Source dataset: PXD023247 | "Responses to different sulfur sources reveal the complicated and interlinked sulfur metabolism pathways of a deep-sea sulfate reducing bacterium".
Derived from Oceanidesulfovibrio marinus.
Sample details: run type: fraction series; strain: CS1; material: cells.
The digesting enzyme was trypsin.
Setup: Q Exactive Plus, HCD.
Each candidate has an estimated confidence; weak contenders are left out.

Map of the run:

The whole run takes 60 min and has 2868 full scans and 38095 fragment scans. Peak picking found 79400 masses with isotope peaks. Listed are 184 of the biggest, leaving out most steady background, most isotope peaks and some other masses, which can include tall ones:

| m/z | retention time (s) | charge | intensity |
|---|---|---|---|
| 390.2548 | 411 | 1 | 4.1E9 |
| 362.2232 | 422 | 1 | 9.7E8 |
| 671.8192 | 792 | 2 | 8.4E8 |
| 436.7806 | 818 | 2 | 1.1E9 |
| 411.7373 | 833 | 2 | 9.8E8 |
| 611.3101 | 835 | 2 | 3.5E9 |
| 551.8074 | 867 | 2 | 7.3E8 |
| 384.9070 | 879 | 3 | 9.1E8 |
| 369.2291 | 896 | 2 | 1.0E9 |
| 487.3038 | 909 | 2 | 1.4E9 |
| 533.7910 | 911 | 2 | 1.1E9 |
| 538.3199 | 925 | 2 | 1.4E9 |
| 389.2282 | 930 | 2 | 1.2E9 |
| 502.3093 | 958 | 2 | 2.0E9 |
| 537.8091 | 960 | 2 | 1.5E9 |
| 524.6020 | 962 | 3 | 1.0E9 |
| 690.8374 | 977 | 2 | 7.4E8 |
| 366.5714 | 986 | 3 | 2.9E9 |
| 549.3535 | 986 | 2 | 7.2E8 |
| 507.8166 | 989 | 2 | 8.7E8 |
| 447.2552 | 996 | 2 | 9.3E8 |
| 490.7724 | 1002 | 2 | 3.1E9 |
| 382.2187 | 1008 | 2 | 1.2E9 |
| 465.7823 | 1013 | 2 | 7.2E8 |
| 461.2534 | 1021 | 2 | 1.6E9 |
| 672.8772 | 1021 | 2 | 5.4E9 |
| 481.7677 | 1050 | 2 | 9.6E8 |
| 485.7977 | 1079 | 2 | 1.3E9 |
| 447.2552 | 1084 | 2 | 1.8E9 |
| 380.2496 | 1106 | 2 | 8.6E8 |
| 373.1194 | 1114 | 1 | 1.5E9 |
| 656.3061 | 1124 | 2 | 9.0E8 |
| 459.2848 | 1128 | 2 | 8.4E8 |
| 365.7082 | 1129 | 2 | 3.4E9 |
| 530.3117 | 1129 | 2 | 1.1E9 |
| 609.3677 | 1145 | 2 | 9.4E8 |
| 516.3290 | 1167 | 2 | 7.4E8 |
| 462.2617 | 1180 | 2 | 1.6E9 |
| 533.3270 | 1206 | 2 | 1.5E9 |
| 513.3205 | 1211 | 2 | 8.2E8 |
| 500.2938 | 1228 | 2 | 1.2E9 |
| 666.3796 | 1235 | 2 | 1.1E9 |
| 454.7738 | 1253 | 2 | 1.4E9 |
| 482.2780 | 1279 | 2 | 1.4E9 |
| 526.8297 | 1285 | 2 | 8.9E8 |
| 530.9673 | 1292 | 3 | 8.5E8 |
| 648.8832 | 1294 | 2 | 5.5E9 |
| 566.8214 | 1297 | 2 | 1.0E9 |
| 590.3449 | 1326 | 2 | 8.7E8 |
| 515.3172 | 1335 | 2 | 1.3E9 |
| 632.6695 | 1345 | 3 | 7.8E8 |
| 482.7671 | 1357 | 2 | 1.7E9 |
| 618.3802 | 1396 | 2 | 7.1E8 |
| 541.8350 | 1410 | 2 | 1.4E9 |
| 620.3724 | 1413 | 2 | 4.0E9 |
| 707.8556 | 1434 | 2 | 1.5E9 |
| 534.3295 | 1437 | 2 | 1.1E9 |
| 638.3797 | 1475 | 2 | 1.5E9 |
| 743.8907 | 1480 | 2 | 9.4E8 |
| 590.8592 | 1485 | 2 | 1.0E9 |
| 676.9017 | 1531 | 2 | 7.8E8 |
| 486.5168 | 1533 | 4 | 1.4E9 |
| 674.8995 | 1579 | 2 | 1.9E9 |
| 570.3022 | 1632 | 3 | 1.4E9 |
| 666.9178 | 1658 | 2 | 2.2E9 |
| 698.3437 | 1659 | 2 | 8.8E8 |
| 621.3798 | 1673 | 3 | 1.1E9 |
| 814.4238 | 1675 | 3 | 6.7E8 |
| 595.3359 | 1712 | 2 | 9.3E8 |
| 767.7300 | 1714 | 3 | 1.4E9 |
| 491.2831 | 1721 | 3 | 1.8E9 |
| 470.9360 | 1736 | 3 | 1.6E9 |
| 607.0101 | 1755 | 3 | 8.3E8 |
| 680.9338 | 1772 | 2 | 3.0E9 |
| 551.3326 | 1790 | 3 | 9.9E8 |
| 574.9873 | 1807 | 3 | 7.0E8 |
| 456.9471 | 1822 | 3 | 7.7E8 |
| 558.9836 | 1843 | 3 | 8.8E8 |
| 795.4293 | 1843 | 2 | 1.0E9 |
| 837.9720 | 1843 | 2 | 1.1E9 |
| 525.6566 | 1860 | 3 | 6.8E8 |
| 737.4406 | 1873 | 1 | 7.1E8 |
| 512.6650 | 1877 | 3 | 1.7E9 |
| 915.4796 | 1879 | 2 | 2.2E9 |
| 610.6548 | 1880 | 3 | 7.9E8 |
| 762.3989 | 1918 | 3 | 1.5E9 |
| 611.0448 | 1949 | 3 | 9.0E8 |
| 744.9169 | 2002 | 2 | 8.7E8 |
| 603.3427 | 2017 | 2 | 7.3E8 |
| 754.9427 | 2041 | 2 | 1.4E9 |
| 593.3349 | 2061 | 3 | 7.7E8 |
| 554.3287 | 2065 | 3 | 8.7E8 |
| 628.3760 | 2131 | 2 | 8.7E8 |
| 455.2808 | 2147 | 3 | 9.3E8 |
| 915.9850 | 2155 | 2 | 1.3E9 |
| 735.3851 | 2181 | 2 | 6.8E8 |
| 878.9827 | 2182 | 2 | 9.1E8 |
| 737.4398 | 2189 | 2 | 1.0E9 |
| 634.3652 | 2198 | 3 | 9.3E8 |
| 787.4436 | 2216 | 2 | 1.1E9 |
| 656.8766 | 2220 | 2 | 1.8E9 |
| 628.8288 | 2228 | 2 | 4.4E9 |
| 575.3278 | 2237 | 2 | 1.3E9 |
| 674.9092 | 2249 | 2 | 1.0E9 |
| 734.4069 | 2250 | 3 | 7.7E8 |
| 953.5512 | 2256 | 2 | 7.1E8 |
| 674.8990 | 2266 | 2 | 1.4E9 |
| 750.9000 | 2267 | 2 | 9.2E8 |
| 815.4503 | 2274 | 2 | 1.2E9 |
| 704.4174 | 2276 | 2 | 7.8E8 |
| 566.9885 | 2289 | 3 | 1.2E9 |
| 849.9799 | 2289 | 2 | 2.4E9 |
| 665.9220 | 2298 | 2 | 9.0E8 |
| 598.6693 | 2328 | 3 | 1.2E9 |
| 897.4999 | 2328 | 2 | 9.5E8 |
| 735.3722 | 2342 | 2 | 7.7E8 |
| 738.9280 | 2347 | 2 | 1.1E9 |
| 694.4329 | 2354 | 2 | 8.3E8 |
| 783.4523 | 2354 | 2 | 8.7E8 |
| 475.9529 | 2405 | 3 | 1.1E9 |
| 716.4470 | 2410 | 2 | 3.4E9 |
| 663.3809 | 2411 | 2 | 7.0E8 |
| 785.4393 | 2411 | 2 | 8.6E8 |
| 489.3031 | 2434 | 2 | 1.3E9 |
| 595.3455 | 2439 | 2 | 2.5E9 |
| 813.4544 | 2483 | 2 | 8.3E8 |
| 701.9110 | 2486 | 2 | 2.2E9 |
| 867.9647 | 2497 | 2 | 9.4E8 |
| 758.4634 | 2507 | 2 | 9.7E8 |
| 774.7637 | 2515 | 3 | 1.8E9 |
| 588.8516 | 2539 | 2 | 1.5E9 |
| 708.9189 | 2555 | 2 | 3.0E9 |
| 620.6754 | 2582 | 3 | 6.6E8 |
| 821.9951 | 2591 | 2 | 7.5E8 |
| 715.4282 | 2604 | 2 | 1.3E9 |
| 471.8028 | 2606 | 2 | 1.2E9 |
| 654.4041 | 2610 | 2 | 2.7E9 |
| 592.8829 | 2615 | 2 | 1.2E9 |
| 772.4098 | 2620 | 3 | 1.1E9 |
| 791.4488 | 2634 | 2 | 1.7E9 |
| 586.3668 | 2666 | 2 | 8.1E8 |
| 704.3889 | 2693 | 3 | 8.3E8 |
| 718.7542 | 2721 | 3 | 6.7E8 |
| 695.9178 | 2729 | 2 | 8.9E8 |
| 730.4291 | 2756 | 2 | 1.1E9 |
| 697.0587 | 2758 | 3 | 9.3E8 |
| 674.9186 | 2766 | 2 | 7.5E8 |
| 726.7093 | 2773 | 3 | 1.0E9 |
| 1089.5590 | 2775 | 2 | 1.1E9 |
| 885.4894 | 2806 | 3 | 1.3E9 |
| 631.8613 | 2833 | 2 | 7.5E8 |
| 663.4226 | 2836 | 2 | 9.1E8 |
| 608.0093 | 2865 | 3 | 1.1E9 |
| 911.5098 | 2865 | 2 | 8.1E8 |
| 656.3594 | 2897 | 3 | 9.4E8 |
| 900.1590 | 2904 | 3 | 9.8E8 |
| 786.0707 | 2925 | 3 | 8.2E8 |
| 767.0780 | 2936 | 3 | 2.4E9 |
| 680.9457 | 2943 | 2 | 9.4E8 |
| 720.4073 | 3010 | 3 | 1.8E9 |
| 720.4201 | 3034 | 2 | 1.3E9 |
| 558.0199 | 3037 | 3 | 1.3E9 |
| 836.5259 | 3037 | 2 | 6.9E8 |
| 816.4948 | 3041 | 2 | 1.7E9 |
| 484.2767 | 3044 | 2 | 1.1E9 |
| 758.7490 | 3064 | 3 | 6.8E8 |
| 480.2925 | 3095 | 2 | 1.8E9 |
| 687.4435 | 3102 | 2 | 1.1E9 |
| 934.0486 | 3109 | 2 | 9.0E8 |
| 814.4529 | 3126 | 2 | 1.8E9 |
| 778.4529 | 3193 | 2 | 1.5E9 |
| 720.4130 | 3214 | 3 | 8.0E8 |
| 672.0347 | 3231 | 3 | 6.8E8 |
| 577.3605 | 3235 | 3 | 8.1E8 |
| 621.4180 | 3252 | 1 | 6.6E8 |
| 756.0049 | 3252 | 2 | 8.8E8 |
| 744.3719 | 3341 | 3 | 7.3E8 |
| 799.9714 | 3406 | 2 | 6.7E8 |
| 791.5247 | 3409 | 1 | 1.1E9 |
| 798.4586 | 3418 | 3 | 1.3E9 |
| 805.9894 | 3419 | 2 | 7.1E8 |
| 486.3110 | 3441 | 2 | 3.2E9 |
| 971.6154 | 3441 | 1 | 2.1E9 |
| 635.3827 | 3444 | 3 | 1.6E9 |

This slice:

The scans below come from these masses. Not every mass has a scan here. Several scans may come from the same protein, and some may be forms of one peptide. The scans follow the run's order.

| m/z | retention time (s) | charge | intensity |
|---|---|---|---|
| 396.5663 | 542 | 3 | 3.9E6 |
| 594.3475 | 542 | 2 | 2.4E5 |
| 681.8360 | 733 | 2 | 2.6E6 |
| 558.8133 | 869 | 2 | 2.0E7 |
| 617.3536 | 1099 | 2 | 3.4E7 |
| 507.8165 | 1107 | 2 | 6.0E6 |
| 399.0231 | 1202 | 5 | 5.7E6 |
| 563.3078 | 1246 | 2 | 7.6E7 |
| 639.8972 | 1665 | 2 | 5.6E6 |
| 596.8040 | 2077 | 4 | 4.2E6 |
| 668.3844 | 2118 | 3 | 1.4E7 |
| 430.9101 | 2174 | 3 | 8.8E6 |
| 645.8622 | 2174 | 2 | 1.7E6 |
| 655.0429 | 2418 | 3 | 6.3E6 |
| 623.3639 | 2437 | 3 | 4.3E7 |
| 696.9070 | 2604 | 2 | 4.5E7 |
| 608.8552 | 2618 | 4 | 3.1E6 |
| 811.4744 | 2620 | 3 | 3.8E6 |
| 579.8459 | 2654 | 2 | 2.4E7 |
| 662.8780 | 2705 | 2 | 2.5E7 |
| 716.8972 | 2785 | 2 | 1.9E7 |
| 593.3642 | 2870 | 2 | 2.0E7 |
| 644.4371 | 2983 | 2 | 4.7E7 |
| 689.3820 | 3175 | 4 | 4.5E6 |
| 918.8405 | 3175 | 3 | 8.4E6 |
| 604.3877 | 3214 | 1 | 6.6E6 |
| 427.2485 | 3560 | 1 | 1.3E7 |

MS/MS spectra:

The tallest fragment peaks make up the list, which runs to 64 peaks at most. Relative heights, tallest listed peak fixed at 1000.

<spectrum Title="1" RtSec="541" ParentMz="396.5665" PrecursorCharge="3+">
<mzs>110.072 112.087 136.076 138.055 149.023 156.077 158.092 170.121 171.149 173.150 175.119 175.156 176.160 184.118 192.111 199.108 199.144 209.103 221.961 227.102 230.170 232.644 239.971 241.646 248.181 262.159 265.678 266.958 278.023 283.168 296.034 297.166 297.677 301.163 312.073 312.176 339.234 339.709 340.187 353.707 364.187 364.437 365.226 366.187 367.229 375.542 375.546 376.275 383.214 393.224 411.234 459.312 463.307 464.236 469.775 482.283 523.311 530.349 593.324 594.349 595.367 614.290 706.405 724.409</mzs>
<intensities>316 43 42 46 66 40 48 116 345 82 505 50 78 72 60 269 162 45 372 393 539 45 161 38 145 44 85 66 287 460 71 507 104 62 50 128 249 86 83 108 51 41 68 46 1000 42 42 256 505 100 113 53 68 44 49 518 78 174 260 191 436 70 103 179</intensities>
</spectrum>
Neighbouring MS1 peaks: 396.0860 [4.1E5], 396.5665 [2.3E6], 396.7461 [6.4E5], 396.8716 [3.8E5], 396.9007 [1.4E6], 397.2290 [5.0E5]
Top candidate: [TMT6plex]-HPEIVAHR, probability 99%
From: HDOD domain-containing protein (E8L03_18170, A0ABX6NJA6)
Fragment assignments: y1 +R = 175.12, y2 +H = 312.18, y3 +A = 383.21, y3²⁺ = 192.11, y4 +V = 482.28, y4²⁺ = 241.65, y5 +I = 595.37, y6 +E = 724.41, y7²⁺ +P = 411.23, b1 +[TMT6plex]-H = 367.23, b1²⁺ = 184.12, b2²⁺ +P = 232.64, b3 +E = 593.32, b3²⁺ = 297.17, b4 +I = 706.41, b4²⁺ = 353.71, y1-NH3 = 158.09, y3-NH3 = 366.19, a1 = 339.23, prec²⁺ = 594.35, int. PE-CO = 199.11, int. AH = 209.10, int. PE = 227.10, int. PEI = 340.19, immonium H = 110.07, immonium R-NH3 = 112.09, whole tag = 230.17

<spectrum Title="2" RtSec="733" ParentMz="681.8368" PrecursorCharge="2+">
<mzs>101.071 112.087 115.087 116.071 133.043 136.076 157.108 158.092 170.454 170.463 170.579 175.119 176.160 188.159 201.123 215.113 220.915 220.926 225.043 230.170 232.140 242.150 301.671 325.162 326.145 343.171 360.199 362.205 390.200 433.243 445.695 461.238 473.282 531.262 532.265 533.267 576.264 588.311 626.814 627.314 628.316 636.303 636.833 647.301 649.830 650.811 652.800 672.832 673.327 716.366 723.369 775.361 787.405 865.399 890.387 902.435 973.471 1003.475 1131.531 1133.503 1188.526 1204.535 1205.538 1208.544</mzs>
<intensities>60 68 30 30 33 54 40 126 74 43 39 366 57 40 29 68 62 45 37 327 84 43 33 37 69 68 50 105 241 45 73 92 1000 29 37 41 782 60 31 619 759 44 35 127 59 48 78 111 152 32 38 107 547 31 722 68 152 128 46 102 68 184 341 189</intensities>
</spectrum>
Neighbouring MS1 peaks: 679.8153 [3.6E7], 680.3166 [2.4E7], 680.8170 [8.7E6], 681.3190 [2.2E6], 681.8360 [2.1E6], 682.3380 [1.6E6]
Top candidate: [TMT6plex]-C[Carbamidomethyl]ADAQDLQGR, probability 99%
From: N-acetyltransferase domain-containing protein (DQK91_16135, A0A6P1ZDE3)
Fragment assignments: y1 +R = 175.12, y2 +G = 232.14, y3 +Q = 360.20, y4 +L = 473.28, y5 +D = 588.31, y6 +Q = 716.37, y7 +A = 787.41, y8 +D = 902.44, y9 +A = 973.47, b1 +[TMT6plex]-C[Carbamidomethyl] = 390.20, b2 +A = 461.24, b3 +D = 576.26, b4 +A = 647.30, b5 +Q = 775.36, b6 +D = 890.39, b7 +L = 1003.48, b8 +Q = 1131.53, y1-H2O = 157.11, y1-NH3 = 158.09, y2-NH3 = 215.11, y3-NH3 = 343.17, a1 = 362.21, a2 = 433.24, prec-H2O²⁺ = 672.83, prec-NH3²⁺ = 673.33, int. LQ = 242.15, immonium Q = 101.07, immonium R-NH3 = 112.09, immonium C(cam) = 133.04, whole tag = 230.17

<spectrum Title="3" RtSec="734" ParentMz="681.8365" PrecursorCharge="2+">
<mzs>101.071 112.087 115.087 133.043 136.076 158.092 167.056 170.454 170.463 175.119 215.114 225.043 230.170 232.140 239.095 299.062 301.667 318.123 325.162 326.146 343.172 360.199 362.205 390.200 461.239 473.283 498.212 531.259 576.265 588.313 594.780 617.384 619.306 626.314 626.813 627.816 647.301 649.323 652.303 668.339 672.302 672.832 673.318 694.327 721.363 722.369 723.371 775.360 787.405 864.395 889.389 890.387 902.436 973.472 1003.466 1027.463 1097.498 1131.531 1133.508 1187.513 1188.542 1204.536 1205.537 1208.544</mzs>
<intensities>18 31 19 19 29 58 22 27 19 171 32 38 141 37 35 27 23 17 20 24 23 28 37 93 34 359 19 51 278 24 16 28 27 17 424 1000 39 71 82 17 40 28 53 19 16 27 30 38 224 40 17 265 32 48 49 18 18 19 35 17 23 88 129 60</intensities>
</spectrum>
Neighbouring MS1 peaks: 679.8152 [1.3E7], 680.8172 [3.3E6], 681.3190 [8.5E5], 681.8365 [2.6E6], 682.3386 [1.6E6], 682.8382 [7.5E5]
Same precursor as scan 2 and at about the same time. Recurring here: scan 2's y1, y2, y3, y4, y5, y7, y8 and y9.
Top candidate: [TMT6plex]-C[Carbamidomethyl]ADAQDLQGR, probability 99%
From: N-acetyltransferase domain-containing protein (DQK91_16135, A0A6P1ZDE3)
Fragment assignments: y1 +R = 175.12, y2 +G = 232.14, y3 +Q = 360.20, y4 +L = 473.28, y5 +D = 588.31, y7 +AQ = 787.41, y8 +D = 902.44, y9 +A = 973.47, b1 +[TMT6plex]-C[Carbamidomethyl] = 390.20, b2 +A = 461.24, b3 +D = 576.27, b4 +A = 647.30, b5 +Q = 775.36, b6 +D = 890.39, b7 +L = 1003.47, b8 +Q = 1131.53, b9 +G = 1188.54, y1-NH3 = 158.09, y2-NH3 = 215.11, y3-NH3 = 343.17, a1 = 362.21, a4 = 619.31, prec-H2O²⁺ = 672.83, prec-NH3²⁺ = 673.32, immonium Q = 101.07, immonium R-NH3 = 112.09, immonium C(cam) = 133.04, whole tag = 230.17

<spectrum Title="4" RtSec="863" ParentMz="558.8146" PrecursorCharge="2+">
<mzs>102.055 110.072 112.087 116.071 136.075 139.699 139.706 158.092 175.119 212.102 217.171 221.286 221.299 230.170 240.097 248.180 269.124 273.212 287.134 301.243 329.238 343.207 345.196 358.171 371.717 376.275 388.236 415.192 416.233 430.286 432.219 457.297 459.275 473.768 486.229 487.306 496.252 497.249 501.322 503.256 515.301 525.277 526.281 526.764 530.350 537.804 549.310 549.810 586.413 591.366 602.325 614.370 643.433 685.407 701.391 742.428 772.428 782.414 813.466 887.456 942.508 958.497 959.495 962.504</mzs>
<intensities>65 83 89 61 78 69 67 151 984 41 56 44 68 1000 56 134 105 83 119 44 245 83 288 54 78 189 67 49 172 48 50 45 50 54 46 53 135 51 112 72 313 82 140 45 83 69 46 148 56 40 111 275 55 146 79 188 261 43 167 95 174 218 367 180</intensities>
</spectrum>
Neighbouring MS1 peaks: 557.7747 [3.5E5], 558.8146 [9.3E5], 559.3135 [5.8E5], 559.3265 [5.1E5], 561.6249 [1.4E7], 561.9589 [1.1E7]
Top candidate: [TMT6plex]-DAVVAGAER, probability 99%
From: AcrB/AcrD/AcrF family protein (E8L03_18590, A0ABX6NJI0)
Fragment assignments: y1 +R = 175.12, y4 +GAE = 432.22, y5 +A = 503.26, y6 +V = 602.33, y7 +V = 701.39, y8 +A = 772.43, b1 +[TMT6plex]-D = 345.20, b2 +A = 416.23, b3 +V = 515.30, b4 +V = 614.37, b5 +A = 685.41, b6 +G = 742.43, b7 +A = 813.47, b8 +E = 942.51, y1-NH3 = 158.09, y2-NH3 = 287.13, y3-NH3 = 358.17, y4-NH3 = 415.19, y5-NH3 = 486.23, a2 = 388.24, a3 = 487.31, prec-H2O²⁺ = 549.81, immonium E = 102.06, immonium R-NH3 = 112.09, whole tag = 230.17

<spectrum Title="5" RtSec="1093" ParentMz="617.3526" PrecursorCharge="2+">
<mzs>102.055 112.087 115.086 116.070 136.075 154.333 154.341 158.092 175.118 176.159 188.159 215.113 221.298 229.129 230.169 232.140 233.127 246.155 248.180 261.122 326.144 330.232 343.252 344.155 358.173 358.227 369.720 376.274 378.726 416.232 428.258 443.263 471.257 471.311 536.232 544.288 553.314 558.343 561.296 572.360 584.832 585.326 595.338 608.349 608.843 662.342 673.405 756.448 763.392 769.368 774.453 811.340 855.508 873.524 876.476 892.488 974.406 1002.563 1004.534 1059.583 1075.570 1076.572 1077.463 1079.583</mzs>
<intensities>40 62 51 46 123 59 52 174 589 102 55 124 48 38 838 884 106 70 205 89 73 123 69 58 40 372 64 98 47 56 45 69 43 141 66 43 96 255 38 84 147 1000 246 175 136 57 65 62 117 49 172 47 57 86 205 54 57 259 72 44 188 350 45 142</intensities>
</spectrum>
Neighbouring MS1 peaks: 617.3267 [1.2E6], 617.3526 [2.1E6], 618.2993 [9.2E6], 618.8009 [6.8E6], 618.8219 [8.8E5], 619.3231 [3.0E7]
Top candidate: [TMT6plex]-QLTTTVEGR, probability 99%
From: AcrB/AcrD/AcrF family protein (E8L03_18590, A0ABX6NJI0)
Fragment assignments: y1 +R = 175.12, y2 +G = 232.14, y5 +TVE = 561.30, y6 +T = 662.34, y7 +T = 763.39, y8 +L = 876.48, b1 +[TMT6plex]-Q = 358.23, b2 +L = 471.31, b3 +T = 572.36, b4 +T = 673.41, b5 +T = 774.45, b6 +V = 873.52, b7 +E = 1002.56, b8 +G = 1059.58, y1-NH3 = 158.09, y2-NH3 = 215.11, y3-NH3 = 344.16, b5-H2O = 756.45, b6-H2O = 855.51, a1 = 330.23, prec-H2O²⁺ = 608.35, prec-NH3²⁺ = 608.84, immonium E = 102.06, immonium R-NH3 = 112.09, whole tag = 230.17

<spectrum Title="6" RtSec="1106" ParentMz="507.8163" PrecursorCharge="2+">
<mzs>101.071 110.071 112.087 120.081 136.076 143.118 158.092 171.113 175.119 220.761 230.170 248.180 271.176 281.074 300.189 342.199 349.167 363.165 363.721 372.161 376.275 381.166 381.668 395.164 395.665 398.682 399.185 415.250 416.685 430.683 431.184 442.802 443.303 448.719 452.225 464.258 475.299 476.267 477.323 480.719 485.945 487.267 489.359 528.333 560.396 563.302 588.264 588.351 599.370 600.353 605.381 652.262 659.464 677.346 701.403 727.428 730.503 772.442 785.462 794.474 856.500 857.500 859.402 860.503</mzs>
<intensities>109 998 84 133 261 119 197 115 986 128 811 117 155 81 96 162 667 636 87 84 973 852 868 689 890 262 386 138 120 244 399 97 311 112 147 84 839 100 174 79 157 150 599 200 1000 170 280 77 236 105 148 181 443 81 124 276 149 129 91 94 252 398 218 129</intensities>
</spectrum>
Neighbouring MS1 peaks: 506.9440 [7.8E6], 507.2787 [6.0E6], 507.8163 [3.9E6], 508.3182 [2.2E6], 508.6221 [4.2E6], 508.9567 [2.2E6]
Top candidate: [TMT6plex]-GQIAQIR, probability 80%
From: N-acetyltransferase domain-containing protein (DQK91_16135, A0A6P1ZDE3), if the peptide is right
Fragment assignments: y1 +R = 175.12, b2 +[TMT6plex]-GQ = 415.25, b3 +I = 528.33, b4 +A = 599.37, b5 +Q = 727.43, y1-NH3 = 158.09, y2-NH3 = 271.18, immonium Q = 101.07, immonium R-NH3 = 112.09, whole tag = 230.17
Probable co-eluting peptide: [TMT6plex]-EQLTAM[Oxidation]QTK[TMT6plex] (3+), giving y1 = 376.28, y2 = 477.32, b2 = 487.27, b3 = 600.35, y3 = 605.38, b4 = 701.40, b5 = 772.44

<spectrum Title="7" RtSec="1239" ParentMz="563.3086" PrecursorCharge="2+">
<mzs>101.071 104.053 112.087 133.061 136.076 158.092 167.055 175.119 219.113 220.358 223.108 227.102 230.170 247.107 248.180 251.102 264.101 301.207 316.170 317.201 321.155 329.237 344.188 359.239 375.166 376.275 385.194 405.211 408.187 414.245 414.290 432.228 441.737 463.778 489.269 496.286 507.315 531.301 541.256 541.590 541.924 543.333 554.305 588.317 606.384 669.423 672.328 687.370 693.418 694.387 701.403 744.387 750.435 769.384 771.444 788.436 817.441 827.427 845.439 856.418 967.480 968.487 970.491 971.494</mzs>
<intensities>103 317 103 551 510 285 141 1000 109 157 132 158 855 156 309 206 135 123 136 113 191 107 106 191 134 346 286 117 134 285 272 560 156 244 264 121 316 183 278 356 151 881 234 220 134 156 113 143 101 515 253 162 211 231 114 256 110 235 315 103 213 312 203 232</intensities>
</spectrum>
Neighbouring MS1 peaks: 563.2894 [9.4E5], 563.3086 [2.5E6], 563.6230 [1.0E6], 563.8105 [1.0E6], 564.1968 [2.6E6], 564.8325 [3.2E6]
Top candidate: [TMT6plex]-SDVGLSYR, probability 99%
From: HDOD domain-containing protein (E8L03_18170, A0ABX6NJA6)
Fragment assignments: y1 +R = 175.12, y6 = 694.39, y7²⁺ +D = 405.21, b1 +[TMT6plex]-S = 317.20, b2 +D = 432.23, b3 +V = 531.30, b4 +G = 588.32, b5 +L = 701.40, b6 +S = 788.44, y1-NH3 = 158.09, y2-NH3 = 321.16, y3-NH3 = 408.19, prec-H2O²⁺ = 554.31, immonium R-NH3 = 112.09, immonium Y = 136.08, whole tag = 230.17

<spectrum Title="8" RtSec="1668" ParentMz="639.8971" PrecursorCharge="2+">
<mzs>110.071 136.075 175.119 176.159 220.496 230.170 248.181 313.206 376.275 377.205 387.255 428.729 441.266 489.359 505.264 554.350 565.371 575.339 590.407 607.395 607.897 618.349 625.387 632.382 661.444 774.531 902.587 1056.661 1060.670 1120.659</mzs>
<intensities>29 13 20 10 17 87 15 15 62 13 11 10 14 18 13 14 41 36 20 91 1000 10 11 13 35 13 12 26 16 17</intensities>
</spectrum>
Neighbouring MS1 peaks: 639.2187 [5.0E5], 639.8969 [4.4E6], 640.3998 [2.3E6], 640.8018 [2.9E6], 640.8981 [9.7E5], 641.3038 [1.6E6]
Top candidate: [TMT6plex]-M[Oxidation]QIATLK[TMT6plex], probability 90%
From: DctP family TRAP transporter solute-binding subunit (E8L03_00915, A0ABX6NCU5)
Fragment assignments: y1 +K[TMT6plex] = 376.28, y2 +L = 489.36, y3 +T = 590.41, y4 +A = 661.44, y5 +I = 774.53, y6 +Q = 902.59, b1 +[TMT6plex]-M[Oxidation] = 377.21, b2 +Q = 505.26, b3 +I = 618.35, b2-CH4SO = 441.27, b3-CH4SO = 554.35, b4-CH4SO = 625.39, prec-CH4SO²⁺ = 607.90, whole tag = 230.17

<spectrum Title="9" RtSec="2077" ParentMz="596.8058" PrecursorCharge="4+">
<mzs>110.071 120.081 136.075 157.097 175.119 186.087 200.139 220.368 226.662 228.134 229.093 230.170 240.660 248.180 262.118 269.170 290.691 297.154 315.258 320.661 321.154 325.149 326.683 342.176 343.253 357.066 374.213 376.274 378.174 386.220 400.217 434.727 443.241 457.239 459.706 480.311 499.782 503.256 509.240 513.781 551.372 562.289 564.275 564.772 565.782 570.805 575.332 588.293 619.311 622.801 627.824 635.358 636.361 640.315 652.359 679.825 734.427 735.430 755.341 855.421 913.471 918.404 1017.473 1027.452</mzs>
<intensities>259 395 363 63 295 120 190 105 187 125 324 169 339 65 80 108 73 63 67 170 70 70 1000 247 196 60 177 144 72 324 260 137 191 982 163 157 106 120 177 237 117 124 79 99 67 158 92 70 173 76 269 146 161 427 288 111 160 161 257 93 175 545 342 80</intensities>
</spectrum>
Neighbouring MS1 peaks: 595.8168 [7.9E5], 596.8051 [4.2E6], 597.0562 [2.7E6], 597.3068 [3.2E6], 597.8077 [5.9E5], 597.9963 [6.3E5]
Top candidate: unidentified

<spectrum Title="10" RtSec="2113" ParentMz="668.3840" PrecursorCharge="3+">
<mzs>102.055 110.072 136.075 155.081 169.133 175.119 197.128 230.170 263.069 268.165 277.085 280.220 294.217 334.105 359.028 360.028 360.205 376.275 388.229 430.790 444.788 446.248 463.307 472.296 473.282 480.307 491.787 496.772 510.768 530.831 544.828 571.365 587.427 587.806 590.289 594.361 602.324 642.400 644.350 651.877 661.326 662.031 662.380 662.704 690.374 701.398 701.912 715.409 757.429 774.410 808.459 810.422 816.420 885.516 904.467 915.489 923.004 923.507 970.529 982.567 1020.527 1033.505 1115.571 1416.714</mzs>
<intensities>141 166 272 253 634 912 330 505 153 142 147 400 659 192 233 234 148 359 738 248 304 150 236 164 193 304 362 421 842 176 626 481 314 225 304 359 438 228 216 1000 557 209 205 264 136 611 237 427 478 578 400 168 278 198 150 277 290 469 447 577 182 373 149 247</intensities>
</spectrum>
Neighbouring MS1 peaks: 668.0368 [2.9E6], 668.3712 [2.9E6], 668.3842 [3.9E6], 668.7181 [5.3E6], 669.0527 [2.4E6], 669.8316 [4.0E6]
Top candidate: [TMT6plex]-K[TMT6plex]PGFAEVDVVDNVR, probability 99%
From: AcrB/AcrD/AcrF family protein (E8L03_18590, A0ABX6NJI0)
Fragment assignments: y1 +R = 175.12, y3 +NV = 388.23, y5 +VD = 602.32, y6 +V = 701.40, y7 +D = 816.42, y8 +V = 915.49, y10 +AE = 1115.57, y13 +PGF = 1416.71, b1 +[TMT6plex]-K[TMT6plex] = 587.43, b1²⁺ = 294.22, b4²⁺ +PGF = 444.79, b5²⁺ +A = 480.31, b6²⁺ +E = 544.83, b7²⁺ +V = 594.36, b8²⁺ +D = 651.88, b11²⁺ +VVD = 808.46, prec-H2O³⁺ = 662.38, prec-NH3³⁺ = 662.70, immonium E = 102.06, whole tag = 230.17

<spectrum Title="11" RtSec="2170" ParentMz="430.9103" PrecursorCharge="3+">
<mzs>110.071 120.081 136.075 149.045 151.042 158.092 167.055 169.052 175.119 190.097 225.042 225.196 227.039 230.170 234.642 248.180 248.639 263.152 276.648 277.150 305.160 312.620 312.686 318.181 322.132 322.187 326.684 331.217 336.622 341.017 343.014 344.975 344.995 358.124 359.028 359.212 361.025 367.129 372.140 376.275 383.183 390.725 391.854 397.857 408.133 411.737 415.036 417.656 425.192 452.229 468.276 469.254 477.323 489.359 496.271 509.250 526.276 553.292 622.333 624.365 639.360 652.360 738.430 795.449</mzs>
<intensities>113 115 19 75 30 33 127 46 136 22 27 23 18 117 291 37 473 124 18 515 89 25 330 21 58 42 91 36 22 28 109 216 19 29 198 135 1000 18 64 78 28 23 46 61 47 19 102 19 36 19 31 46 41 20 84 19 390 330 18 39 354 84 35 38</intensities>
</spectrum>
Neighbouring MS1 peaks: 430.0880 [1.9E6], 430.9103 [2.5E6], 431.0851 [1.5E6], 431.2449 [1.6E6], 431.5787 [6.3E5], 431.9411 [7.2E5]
Top candidate: [TMT6plex]-EHGVLGFFR, probability 99%
From: N-acetyltransferase domain-containing protein (DQK91_16135, A0A6P1ZDE3)
Fragment assignments: y1 +R = 175.12, y2 +F = 322.19, y3 +F = 469.25, y4 +G = 526.28, y5 +L = 639.36, y6 +V = 738.43, y7 +G = 795.45, b1 +[TMT6plex]-E = 359.21, b2 +H = 496.27, b2²⁺ = 248.64, b3 +G = 553.29, b3²⁺ = 277.15, b4 +V = 652.36, b4²⁺ = 326.68, b6²⁺ +LG = 411.74, y1-NH3 = 158.09, y2-NH3 = 305.16, y3-NH3 = 452.23, y4-NH3 = 509.25, y5-NH3 = 622.33, a1 = 331.22, a2 = 468.28, a4 = 624.37, int. LGF = 318.18, immonium H = 110.07, immonium F = 120.08, whole tag = 230.17

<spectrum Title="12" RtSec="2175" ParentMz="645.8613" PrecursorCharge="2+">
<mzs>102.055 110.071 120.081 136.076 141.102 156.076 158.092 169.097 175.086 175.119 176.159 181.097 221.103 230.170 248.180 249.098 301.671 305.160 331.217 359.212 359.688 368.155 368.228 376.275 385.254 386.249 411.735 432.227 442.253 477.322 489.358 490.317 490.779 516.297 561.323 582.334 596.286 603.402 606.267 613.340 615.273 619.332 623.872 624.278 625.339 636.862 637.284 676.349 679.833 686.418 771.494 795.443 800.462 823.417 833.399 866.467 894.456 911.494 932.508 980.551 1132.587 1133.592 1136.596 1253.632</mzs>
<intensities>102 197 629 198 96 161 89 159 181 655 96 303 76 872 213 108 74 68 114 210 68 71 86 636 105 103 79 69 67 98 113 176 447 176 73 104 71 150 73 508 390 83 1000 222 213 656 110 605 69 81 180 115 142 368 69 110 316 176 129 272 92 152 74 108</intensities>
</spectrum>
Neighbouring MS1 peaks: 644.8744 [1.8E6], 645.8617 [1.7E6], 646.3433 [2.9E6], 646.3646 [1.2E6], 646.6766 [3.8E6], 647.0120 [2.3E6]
The same neutral mass as scan 11, at another charge and at about the same time. The peaks in common include that scan's b1, b6²⁺, y1 and y7.
Top candidate: [TMT6plex]-EHGVLGFFR, probability 99%
From: N-acetyltransferase domain-containing protein (DQK91_16135, A0A6P1ZDE3)
Fragment assignments: y1 +R = 175.12, y7 = 795.44, y8 +H = 932.51, b1 +[TMT6plex]-E = 359.21, b6²⁺ = 411.74, y1-NH3 = 158.09, y2-NH3 = 305.16, a1 = 331.22, immonium E = 102.06, immonium H = 110.07, immonium F = 120.08, whole tag = 230.17

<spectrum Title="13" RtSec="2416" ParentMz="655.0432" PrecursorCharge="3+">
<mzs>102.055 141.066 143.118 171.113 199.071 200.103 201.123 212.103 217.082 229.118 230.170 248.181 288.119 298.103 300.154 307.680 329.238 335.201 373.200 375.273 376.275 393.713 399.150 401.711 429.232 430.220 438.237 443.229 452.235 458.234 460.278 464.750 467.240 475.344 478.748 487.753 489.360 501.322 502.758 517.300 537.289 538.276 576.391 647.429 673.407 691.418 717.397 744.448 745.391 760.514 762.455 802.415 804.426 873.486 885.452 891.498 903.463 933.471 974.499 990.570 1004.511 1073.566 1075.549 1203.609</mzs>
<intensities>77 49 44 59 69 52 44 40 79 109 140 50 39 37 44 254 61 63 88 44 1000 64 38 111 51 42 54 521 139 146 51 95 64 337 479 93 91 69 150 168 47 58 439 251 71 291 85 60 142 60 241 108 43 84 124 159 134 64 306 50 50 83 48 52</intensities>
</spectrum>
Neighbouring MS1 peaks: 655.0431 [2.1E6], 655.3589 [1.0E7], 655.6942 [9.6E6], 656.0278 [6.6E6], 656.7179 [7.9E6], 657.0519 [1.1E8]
Top candidate: [TMT6plex]-SAISESEAAQIASLK[TMT6plex], probability 99%
From: N-acetyltransferase domain-containing protein (DQK91_16135, A0A6P1ZDE3)
Fragment assignments: y1 +K[TMT6plex] = 376.28, y2 +L = 489.36, y3 +S = 576.39, y4 +A = 647.43, y5 +I = 760.51, b3 +[TMT6plex]-SAI = 501.32, b5 +SE = 717.40, b6 +S = 804.43, b7 +E = 933.47, b8 +A = 1004.51, b9 +A = 1075.55, b10 +Q = 1203.61, int. SEA = 288.12, immonium E = 102.06, whole tag = 230.17

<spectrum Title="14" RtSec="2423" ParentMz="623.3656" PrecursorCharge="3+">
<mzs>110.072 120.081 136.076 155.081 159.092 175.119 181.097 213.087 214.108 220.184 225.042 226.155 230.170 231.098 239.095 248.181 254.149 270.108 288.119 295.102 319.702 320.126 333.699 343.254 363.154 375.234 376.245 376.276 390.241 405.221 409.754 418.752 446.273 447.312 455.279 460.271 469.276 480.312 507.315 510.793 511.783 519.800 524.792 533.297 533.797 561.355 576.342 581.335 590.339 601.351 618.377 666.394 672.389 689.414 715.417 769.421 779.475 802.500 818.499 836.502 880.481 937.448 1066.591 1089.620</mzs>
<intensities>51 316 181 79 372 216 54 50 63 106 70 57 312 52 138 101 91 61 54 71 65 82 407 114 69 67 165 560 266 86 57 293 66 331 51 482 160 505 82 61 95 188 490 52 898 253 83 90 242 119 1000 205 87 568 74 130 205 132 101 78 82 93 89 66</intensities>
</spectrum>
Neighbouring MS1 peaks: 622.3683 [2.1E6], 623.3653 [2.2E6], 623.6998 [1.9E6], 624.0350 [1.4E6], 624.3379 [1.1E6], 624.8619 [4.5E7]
Top candidate: [TMT6plex]-IHWLGTELAGNAK[TMT6plex], probability 99%
From: Hemolysin-type calcium-binding repeat-containing protein (E8L03_09580, A0ABX6NF22)
Fragment assignments: y1 +K[TMT6plex] = 376.28, y2 +A = 447.31, y3 +N = 561.36, y4 +G = 618.38, y5 +A = 689.41, y6 +L = 802.50, b1 +[TMT6plex]-I = 343.25, b2 +H = 480.31, b3 +W = 666.39, b3²⁺ = 333.70, b4 +L = 779.48, b4²⁺ = 390.24, b5 +G = 836.50, b5²⁺ = 418.75, b6²⁺ +T = 469.28, b7 +E = 1066.59, b7²⁺ = 533.80, b8²⁺ +L = 590.34, y4-NH3 = 601.35, y5-NH3 = 672.39, b6-H2O²⁺ = 460.27, b7-H2O²⁺ = 524.79, b8-H2O²⁺ = 581.34, int. TE-H2O = 213.09, int. TE = 231.10, int. GTE-H2O = 270.11, int. GTE = 288.12, immonium H = 110.07, immonium W = 159.09, whole tag = 230.17

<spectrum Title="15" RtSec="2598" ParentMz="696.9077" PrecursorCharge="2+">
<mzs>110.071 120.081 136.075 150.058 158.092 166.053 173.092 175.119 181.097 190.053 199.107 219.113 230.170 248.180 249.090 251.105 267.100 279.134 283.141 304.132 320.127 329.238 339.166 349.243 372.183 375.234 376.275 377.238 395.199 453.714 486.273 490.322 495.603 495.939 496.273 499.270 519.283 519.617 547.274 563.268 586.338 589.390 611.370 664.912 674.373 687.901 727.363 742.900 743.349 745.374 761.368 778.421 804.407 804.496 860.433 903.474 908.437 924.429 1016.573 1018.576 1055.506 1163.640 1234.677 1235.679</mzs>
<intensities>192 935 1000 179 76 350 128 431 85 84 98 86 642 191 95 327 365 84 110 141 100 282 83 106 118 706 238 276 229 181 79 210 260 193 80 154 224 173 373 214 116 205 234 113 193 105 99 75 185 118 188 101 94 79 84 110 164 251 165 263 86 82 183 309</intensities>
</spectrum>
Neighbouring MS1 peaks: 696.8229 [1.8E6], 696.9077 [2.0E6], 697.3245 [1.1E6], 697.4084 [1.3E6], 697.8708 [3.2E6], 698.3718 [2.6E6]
Top candidate: [TMT6plex]-FLVSQVDSLR, probability 99%
From: Polysaccharide chain length determinant protein, PEP-CTERM locus subfamily (E8L03_01685, A0ABX6NAU2)
Fragment assignments: y1 +R = 175.12, y3 +SL = 375.23, y9 = 1016.57, b1 +[TMT6plex]-F = 377.24, b2 +L = 490.32, b3 +V = 589.39, b7 = 1018.58, y1-NH3 = 158.09, a1 = 349.24, prec-H2O²⁺ = 687.90, immonium F = 120.08, whole tag = 230.17

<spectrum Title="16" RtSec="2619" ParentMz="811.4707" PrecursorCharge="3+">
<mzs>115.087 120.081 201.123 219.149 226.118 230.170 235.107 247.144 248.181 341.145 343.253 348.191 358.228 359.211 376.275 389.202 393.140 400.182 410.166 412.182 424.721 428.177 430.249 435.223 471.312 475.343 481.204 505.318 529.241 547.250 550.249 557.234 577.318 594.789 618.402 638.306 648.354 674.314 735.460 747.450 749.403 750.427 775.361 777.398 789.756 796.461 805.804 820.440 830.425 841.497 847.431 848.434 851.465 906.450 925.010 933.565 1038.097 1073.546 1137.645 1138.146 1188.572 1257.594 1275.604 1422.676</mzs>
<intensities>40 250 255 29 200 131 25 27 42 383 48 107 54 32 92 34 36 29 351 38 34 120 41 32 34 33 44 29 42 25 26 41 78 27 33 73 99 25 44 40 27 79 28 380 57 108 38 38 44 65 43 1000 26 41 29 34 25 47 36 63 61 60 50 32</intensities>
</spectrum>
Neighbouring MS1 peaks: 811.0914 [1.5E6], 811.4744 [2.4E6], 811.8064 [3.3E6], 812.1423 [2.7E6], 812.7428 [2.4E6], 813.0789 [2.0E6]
Top candidate: [TMT6plex]-QLLAADGK[TMT6plex]EDMAIIEK[TMT6plex], probability 90%
From: DctP family TRAP transporter solute-binding subunit (E8L03_00915, A0ABX6NCU5)
Fragment assignments: y1 +K[TMT6plex] = 376.28, y2 +E = 505.32, y3 +I = 618.40, y6 +MAI = 933.57, y10²⁺ = 796.46, y13²⁺ +AAD = 925.01, y15²⁺ +LL = 1038.10, b1 +[TMT6plex]-Q = 358.23, b2 +L = 471.31, b6 = 841.50, b10²⁺ = 750.43, b12²⁺ +MA = 851.47, prec-NH3³⁺ = 805.80, whole tag = 230.17

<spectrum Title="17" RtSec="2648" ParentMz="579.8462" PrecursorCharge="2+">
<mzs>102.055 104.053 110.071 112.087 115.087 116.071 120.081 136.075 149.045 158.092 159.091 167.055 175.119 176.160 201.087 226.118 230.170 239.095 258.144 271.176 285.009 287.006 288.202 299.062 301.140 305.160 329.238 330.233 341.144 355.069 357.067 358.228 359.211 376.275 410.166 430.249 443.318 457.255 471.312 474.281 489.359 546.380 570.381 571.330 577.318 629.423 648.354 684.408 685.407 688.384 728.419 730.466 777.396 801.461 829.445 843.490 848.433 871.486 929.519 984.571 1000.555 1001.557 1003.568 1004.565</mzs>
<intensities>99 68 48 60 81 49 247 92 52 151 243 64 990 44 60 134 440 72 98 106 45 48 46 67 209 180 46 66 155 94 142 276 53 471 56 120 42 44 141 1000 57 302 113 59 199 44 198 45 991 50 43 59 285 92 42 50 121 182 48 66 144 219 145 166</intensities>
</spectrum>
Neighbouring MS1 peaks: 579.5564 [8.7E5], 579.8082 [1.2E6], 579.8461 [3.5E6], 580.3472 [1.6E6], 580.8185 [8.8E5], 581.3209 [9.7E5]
Top candidate: [TMT6plex]-QIVDWLR, probability 99%
From: HDOD domain-containing protein (E8L03_18170, A0ABX6NJA6)
Fragment assignments: y1 +R = 175.12, y2 +L = 288.20, y3 +W = 474.28, y6 +IVD = 801.46, b1 +[TMT6plex]-Q = 358.23, b2 +I = 471.31, b3 +V = 570.38, b4 +D = 685.41, b5 +W = 871.49, b6 +L = 984.57, y1-NH3 = 158.09, y2-NH3 = 271.18, y3-NH3 = 457.26, a1 = 330.23, a2 = 443.32, a5 = 843.49, prec-NH3²⁺ = 571.33, immonium R-NH3 = 112.09, immonium W = 159.09, whole tag = 230.17
Probable co-eluting peptide: [TMT6plex]-EAFAEAPQDSFVTM[Oxidation]GIK[TMT6plex] (4+), giving y1 = 376.28, b2 = 430.25, y2 = 489.36, y3 = 546.38, b3 = 577.32, b4 = 648.35, b5 = 777.40, b6 = 848.43

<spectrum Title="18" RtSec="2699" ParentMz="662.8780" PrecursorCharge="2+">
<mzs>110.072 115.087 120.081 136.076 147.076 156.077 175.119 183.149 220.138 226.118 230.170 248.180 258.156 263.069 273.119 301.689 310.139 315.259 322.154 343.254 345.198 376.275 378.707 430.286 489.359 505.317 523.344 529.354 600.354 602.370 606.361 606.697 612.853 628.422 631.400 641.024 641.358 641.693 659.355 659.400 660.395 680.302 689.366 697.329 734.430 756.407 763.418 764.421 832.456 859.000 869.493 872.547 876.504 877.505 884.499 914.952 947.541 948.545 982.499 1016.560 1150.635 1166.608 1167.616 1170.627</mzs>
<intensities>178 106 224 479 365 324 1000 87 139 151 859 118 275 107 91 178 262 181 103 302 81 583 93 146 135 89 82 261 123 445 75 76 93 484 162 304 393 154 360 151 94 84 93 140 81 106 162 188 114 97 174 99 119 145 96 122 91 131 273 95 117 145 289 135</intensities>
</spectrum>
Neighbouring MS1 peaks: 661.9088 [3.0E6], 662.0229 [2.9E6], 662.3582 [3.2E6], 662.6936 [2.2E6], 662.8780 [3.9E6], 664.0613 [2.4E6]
Top candidate: [TMT6plex]-LSVVPFYDR, probability 99%
From: AcrB/AcrD/AcrF family protein (E8L03_18590, A0ABX6NJI0)
Fragment assignments: y1 +R = 175.12, y5 = 697.33, y8 +SVV = 982.50, b1 +[TMT6plex]-L = 343.25, b2 +S = 430.29, b3 +V = 529.35, b4 +V = 628.42, b6 +PF = 872.55, b8 +YD = 1150.64, y2-NH3 = 273.12, y5-NH3 = 680.30, a1 = 315.26, immonium F = 120.08, immonium Y = 136.08, whole tag = 230.17
Probable co-eluting peptide: [TMT6plex]-IQEYLAAM[Oxidation]DTPEK[TMT6plex] (3+), giving y1 = 376.28, y2 = 505.32, b3 = 600.35, y3 = 602.37, b4 = 763.42, b5 = 876.50, b6 = 947.54

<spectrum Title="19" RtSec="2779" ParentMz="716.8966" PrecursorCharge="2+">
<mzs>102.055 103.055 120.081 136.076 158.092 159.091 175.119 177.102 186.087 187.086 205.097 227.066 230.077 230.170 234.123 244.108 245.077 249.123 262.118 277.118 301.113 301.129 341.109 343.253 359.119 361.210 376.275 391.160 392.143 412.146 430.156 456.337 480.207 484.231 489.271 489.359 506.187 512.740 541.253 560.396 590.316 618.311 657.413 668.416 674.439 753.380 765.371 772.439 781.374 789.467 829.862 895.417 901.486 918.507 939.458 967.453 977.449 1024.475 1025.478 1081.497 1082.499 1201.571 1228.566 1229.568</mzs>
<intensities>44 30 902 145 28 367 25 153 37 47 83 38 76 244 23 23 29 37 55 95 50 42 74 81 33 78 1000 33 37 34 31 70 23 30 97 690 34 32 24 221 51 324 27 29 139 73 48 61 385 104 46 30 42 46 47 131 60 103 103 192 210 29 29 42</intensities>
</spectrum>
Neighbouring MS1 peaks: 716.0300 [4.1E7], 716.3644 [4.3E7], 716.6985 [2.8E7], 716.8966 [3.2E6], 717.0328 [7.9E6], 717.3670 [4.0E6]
Top candidate: [TMT6plex]-LIPDASGMPFR, probability 30%
From: AcrB/AcrD/AcrF family protein (E8L03_18590, A0ABX6NJI0), if the peptide is right
Fragment assignments: y1 +R = 175.12, y7 = 765.37, y9 +PD = 977.45, b1 +[TMT6plex]-L = 343.25, b2 +I = 456.34, b4 +PD = 668.42, y1-NH3 = 158.09, immonium F = 120.08, whole tag = 230.17
Probable co-eluting peptide: [TMT6plex]-MQEYWGGFEDNAIK[TMT6plex] (3+), giving y1 = 376.28, b2 = 489.27, y2 = 489.36, y3 = 560.40, b3 = 618.31, y4 = 674.44, b4 = 781.37, y5 = 789.47, y6 = 918.51, b5 = 967.45, b6 = 1024.48, b7 = 1081.50, b8 = 1228.57

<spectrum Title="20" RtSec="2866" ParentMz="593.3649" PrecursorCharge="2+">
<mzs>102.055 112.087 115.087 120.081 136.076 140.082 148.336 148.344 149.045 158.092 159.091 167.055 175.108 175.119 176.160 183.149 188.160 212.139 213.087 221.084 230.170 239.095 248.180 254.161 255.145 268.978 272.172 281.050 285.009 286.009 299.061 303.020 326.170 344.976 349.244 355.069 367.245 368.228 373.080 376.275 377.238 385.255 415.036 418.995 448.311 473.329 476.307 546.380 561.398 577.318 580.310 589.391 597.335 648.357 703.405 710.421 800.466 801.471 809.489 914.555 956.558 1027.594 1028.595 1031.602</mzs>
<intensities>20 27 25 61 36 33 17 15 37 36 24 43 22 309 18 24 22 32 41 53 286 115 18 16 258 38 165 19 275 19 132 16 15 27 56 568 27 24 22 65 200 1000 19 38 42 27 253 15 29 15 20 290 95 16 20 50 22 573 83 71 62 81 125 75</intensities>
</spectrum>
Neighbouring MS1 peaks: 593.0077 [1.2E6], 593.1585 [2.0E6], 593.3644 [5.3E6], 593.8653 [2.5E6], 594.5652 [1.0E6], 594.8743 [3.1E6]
Top candidate: [TMT6plex]-FVIPDIPR, probability 99%
From: Glycosyltransferase (DQK91_03555, A0A6P1ZKB6)
Fragment assignments: y1 +R = 175.12, y2 +P = 272.17, y3 +I = 385.26, y5 +PD = 597.34, y6 +I = 710.42, y7 +V = 809.49, b1 +[TMT6plex]-F = 377.24, b2 +V = 476.31, b3 +I = 589.39, b5 +PD = 801.47, b6 +I = 914.56, y1-NH3 = 158.09, y2-H2O = 254.16, y2-NH3 = 255.15, y3-H2O = 367.25, y3-NH3 = 368.23, y5-NH3 = 580.31, a1 = 349.24, a2 = 448.31, a3 = 561.40, int. PD = 213.09, int. IPD = 326.17, immonium R-NH3 = 112.09, immonium F = 120.08, whole tag = 230.17

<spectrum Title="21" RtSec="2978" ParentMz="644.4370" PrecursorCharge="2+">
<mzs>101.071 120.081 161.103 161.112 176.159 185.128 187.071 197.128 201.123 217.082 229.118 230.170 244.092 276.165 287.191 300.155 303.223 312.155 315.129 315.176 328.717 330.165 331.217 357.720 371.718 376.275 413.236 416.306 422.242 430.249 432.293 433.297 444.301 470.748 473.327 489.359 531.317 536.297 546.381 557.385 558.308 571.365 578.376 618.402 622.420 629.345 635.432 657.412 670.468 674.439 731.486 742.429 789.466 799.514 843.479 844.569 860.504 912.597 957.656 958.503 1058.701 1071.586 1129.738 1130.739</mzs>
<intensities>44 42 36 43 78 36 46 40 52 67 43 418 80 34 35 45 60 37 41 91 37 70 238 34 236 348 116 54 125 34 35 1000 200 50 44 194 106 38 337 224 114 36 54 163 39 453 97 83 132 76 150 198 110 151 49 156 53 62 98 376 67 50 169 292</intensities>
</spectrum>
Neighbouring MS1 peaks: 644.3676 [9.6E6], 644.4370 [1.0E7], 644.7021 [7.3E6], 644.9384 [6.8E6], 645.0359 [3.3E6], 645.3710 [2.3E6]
Top candidate: [TMT6plex]-TILLELK[TMT6plex], probability 99%
From: Polysaccharide chain length determinant protein, PEP-CTERM locus subfamily (E8L03_01685, A0ABX6NAU2)
Fragment assignments: y1 +K[TMT6plex] = 376.28, y2 +L = 489.36, y3 +E = 618.40, y4 +L = 731.49, y5 +L = 844.57, y6 +I = 957.66, b1 +[TMT6plex]-T = 331.22, b2 +I = 444.30, b3 +L = 557.39, b4 +L = 670.47, b5 +E = 799.51, b6 +L = 912.60, a1 = 303.22, a2 = 416.31, prec-H2O²⁺ = 635.43, whole tag = 230.17
Probable co-eluting peptide: [TMT6plex]-AEQAITDLADQLGK[TMT6plex] (3+), giving b2 = 430.25, y2 = 433.30, y3 = 546.38, b3 = 558.31, b4 = 629.35, y4 = 674.44, b5 = 742.43, y5 = 789.47, b6 = 843.48, y6 = 860.50, b7 = 958.50, b8 = 1071.59

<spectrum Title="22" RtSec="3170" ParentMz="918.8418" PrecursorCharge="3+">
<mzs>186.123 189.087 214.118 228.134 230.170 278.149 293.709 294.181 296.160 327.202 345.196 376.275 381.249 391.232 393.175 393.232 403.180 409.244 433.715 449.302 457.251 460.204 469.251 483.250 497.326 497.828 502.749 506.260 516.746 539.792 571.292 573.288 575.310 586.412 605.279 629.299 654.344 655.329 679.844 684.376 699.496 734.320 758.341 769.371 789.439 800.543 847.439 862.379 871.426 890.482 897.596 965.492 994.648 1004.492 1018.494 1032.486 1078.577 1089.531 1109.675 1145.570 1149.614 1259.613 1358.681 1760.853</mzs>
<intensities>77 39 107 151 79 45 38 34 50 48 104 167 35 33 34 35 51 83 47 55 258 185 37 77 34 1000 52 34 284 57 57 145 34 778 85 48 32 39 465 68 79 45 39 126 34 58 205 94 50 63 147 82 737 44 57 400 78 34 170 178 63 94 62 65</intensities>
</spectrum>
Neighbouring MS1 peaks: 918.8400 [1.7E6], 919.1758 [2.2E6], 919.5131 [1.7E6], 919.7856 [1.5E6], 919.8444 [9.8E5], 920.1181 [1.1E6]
Top candidate: [TMT6plex]-EMDEQGIINVSTVDPPTLPIK[TMT6plex], probability 99%
From: Polysaccharide chain length determinant protein, PEP-CTERM locus subfamily (E8L03_01685, A0ABX6NAU2)
Fragment assignments: y1 +K[TMT6plex] = 376.28, y3 +PI = 586.41, y3²⁺ = 293.71, y4 +L = 699.50, y5 +T = 800.54, y6 +P = 897.60, y6²⁺ = 449.30, y7 +P = 994.65, y7²⁺ = 497.83, y8 +D = 1109.68, b3 +[TMT6plex]-EMD = 605.28, b4 +E = 734.32, b5 +Q = 862.38, b7 +GI = 1032.49, b8 +I = 1145.57, b9 +N = 1259.61, b10 +V = 1358.68, b14 = 1760.85, a7 = 1004.49, int. NV-CO = 186.12, int. ST = 189.09, int. NV = 214.12, int. IN = 228.13, int. PPT-H2O = 278.15, int. PPT = 296.16, int. INV = 327.20, int. STVD = 403.18, int. PPTL = 409.24, whole tag = 230.17

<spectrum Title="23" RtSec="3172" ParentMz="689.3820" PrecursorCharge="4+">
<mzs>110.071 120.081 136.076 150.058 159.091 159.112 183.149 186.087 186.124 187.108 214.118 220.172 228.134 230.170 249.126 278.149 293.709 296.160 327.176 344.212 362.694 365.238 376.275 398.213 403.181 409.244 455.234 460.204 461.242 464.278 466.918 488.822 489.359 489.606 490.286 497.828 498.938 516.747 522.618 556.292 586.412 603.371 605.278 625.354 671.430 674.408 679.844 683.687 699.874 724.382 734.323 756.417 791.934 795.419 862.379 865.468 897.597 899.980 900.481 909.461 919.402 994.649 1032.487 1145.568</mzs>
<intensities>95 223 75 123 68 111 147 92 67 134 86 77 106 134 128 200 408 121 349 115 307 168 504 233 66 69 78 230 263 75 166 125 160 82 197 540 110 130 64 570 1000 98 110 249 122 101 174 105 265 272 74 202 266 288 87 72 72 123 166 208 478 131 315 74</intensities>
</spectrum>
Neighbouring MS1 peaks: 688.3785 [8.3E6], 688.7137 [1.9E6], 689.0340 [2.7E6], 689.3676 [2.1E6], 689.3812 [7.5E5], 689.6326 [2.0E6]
Same neutral mass as scan 22, at another charge and at about the same time. Shared peaks include scan 22's b7, b8, y1, y3, y3²⁺, y6, y7 and y7²⁺.
Top candidate: [TMT6plex]-EMDEQGIINVSTVDPPTLPIK[TMT6plex], probability 99%
From: Polysaccharide chain length determinant protein, PEP-CTERM locus subfamily (E8L03_01685, A0ABX6NAU2)
Fragment assignments: y1 +K[TMT6plex] = 376.28, y2 +I = 489.36, y3 +P = 586.41, y3²⁺ = 293.71, y6 +PTL = 897.60, y7 +P = 994.65, y7²⁺ = 497.83, b3 +[TMT6plex]-EMD = 605.28, b4 +E = 734.32, b5 +Q = 862.38, b6 +G = 919.40, b7 +I = 1032.49, b8 +I = 1145.57, y7-H2O²⁺ = 488.82, int. PPT-H2O = 278.15, int. PPT = 296.16, int. STVD = 403.18, int. PPTL = 409.24, whole tag = 230.17

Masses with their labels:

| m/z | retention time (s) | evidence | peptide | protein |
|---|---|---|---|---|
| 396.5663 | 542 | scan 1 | [TMT6plex]-HPEIVAHR | HDOD domain-containing protein (A0ABX6NJA6) |
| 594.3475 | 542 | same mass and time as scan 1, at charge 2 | [TMT6plex]-HPEIVAHR | HDOD domain-containing protein (A0ABX6NJA6) |
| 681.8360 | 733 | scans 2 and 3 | [TMT6plex]-C[Carbamidomethyl]ADAQDLQGR | N-acetyltransferase domain-containing protein (A0A6P1ZDE3) |
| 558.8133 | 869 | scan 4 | [TMT6plex]-DAVVAGAER | AcrB/AcrD/AcrF family protein (A0ABX6NJI0) |
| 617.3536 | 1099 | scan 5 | [TMT6plex]-QLTTTVEGR | AcrB/AcrD/AcrF family protein (A0ABX6NJI0) |
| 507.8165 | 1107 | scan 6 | [TMT6plex]-GQIAQIR (uncertain) | N-acetyltransferase domain-containing protein (A0A6P1ZDE3), if the peptide is right |
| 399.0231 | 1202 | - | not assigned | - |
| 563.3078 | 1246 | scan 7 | [TMT6plex]-SDVGLSYR | HDOD domain-containing protein (A0ABX6NJA6) |
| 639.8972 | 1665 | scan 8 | [TMT6plex]-M[Oxidation]QIATLK[TMT6plex] | DctP family TRAP transporter solute-binding subunit (A0ABX6NCU5) |
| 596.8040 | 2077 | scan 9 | not assigned | - |
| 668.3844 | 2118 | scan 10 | [TMT6plex]-K[TMT6plex]PGFAEVDVVDNVR | AcrB/AcrD/AcrF family protein (A0ABX6NJI0) |
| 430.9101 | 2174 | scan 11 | [TMT6plex]-EHGVLGFFR | N-acetyltransferase domain-containing protein (A0A6P1ZDE3) |
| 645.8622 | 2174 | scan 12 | [TMT6plex]-EHGVLGFFR | N-acetyltransferase domain-containing protein (A0A6P1ZDE3) |
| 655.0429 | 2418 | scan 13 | [TMT6plex]-SAISESEAAQIASLK[TMT6plex] | N-acetyltransferase domain-containing protein (A0A6P1ZDE3) |
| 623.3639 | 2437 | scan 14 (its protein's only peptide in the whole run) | [TMT6plex]-IHWLGTELAGNAK[TMT6plex] | Hemolysin-type calcium-binding repeat-containing protein (A0ABX6NF22) (rests on one peptide) |
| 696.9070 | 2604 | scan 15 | [TMT6plex]-FLVSQVDSLR | Polysaccharide chain length determinant protein, PEP-CTERM locus subfamily (A0ABX6NAU2) |
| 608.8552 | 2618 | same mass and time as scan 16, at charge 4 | [TMT6plex]-QLLAADGK[TMT6plex]EDMAIIEK[TMT6plex] | DctP family TRAP transporter solute-binding subunit (A0ABX6NCU5) |
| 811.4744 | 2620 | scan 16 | [TMT6plex]-QLLAADGK[TMT6plex]EDMAIIEK[TMT6plex] | DctP family TRAP transporter solute-binding subunit (A0ABX6NCU5) |
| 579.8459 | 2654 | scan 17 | [TMT6plex]-QIVDWLR | HDOD domain-containing protein (A0ABX6NJA6) |
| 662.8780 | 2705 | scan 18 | [TMT6plex]-LSVVPFYDR | AcrB/AcrD/AcrF family protein (A0ABX6NJI0) |
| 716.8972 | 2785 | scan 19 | [TMT6plex]-LIPDASGMPFR (only a guess) | AcrB/AcrD/AcrF family protein (A0ABX6NJI0), if the peptide is right |
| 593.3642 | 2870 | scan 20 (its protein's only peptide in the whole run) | [TMT6plex]-FVIPDIPR | Glycosyltransferase (A0A6P1ZKB6) (rests on one peptide) |
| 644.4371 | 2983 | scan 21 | [TMT6plex]-TILLELK[TMT6plex] | Polysaccharide chain length determinant protein, PEP-CTERM locus subfamily (A0ABX6NAU2) |
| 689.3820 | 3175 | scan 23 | [TMT6plex]-EMDEQGIINVSTVDPPTLPIK[TMT6plex] | Polysaccharide chain length determinant protein, PEP-CTERM locus subfamily (A0ABX6NAU2) |
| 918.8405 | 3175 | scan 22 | [TMT6plex]-EMDEQGIINVSTVDPPTLPIK[TMT6plex] | Polysaccharide chain length determinant protein, PEP-CTERM locus subfamily (A0ABX6NAU2) |
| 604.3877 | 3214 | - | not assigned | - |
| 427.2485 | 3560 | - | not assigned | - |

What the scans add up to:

- Scans 1, 7 and 17: 3 peptides of HDOD domain-containing protein (E8L03_18170, A0ABX6NJA6). These scans cover residues 197-204, 236-243 and 273-279 of its 420 residues.
- Scans 2, 3, 11, 12 and 13: 3 peptides of N-acetyltransferase domain-containing protein (DQK91_16135, A0A6P1ZDE3). These scans cover residues 13-21, 40-49 and 67-81 of its 227 residues. Scan 6 may belong here too.
- Scans 4, 5, 10 and 18: 4 peptides of AcrB/AcrD/AcrF family protein (E8L03_18590, A0ABX6NJI0). These scans cover residues 357-365, 982-990, 1056-1069 and 1220-1228 of its 1302 residues. Scan 19 may belong here too.
- Scans 8 and 16: 2 peptides of DctP family TRAP transporter solute-binding subunit (E8L03_00915, A0ABX6NCU5). These scans cover residues 178-184 and 272-287 of its 331 residues.
- Scans 15, 21, 22 and 23: 3 peptides of Polysaccharide chain length determinant protein, PEP-CTERM locus subfamily (E8L03_01685, A0ABX6NAU2). These scans cover residues 196-205, 232-238 and 402-422 of its 494 residues.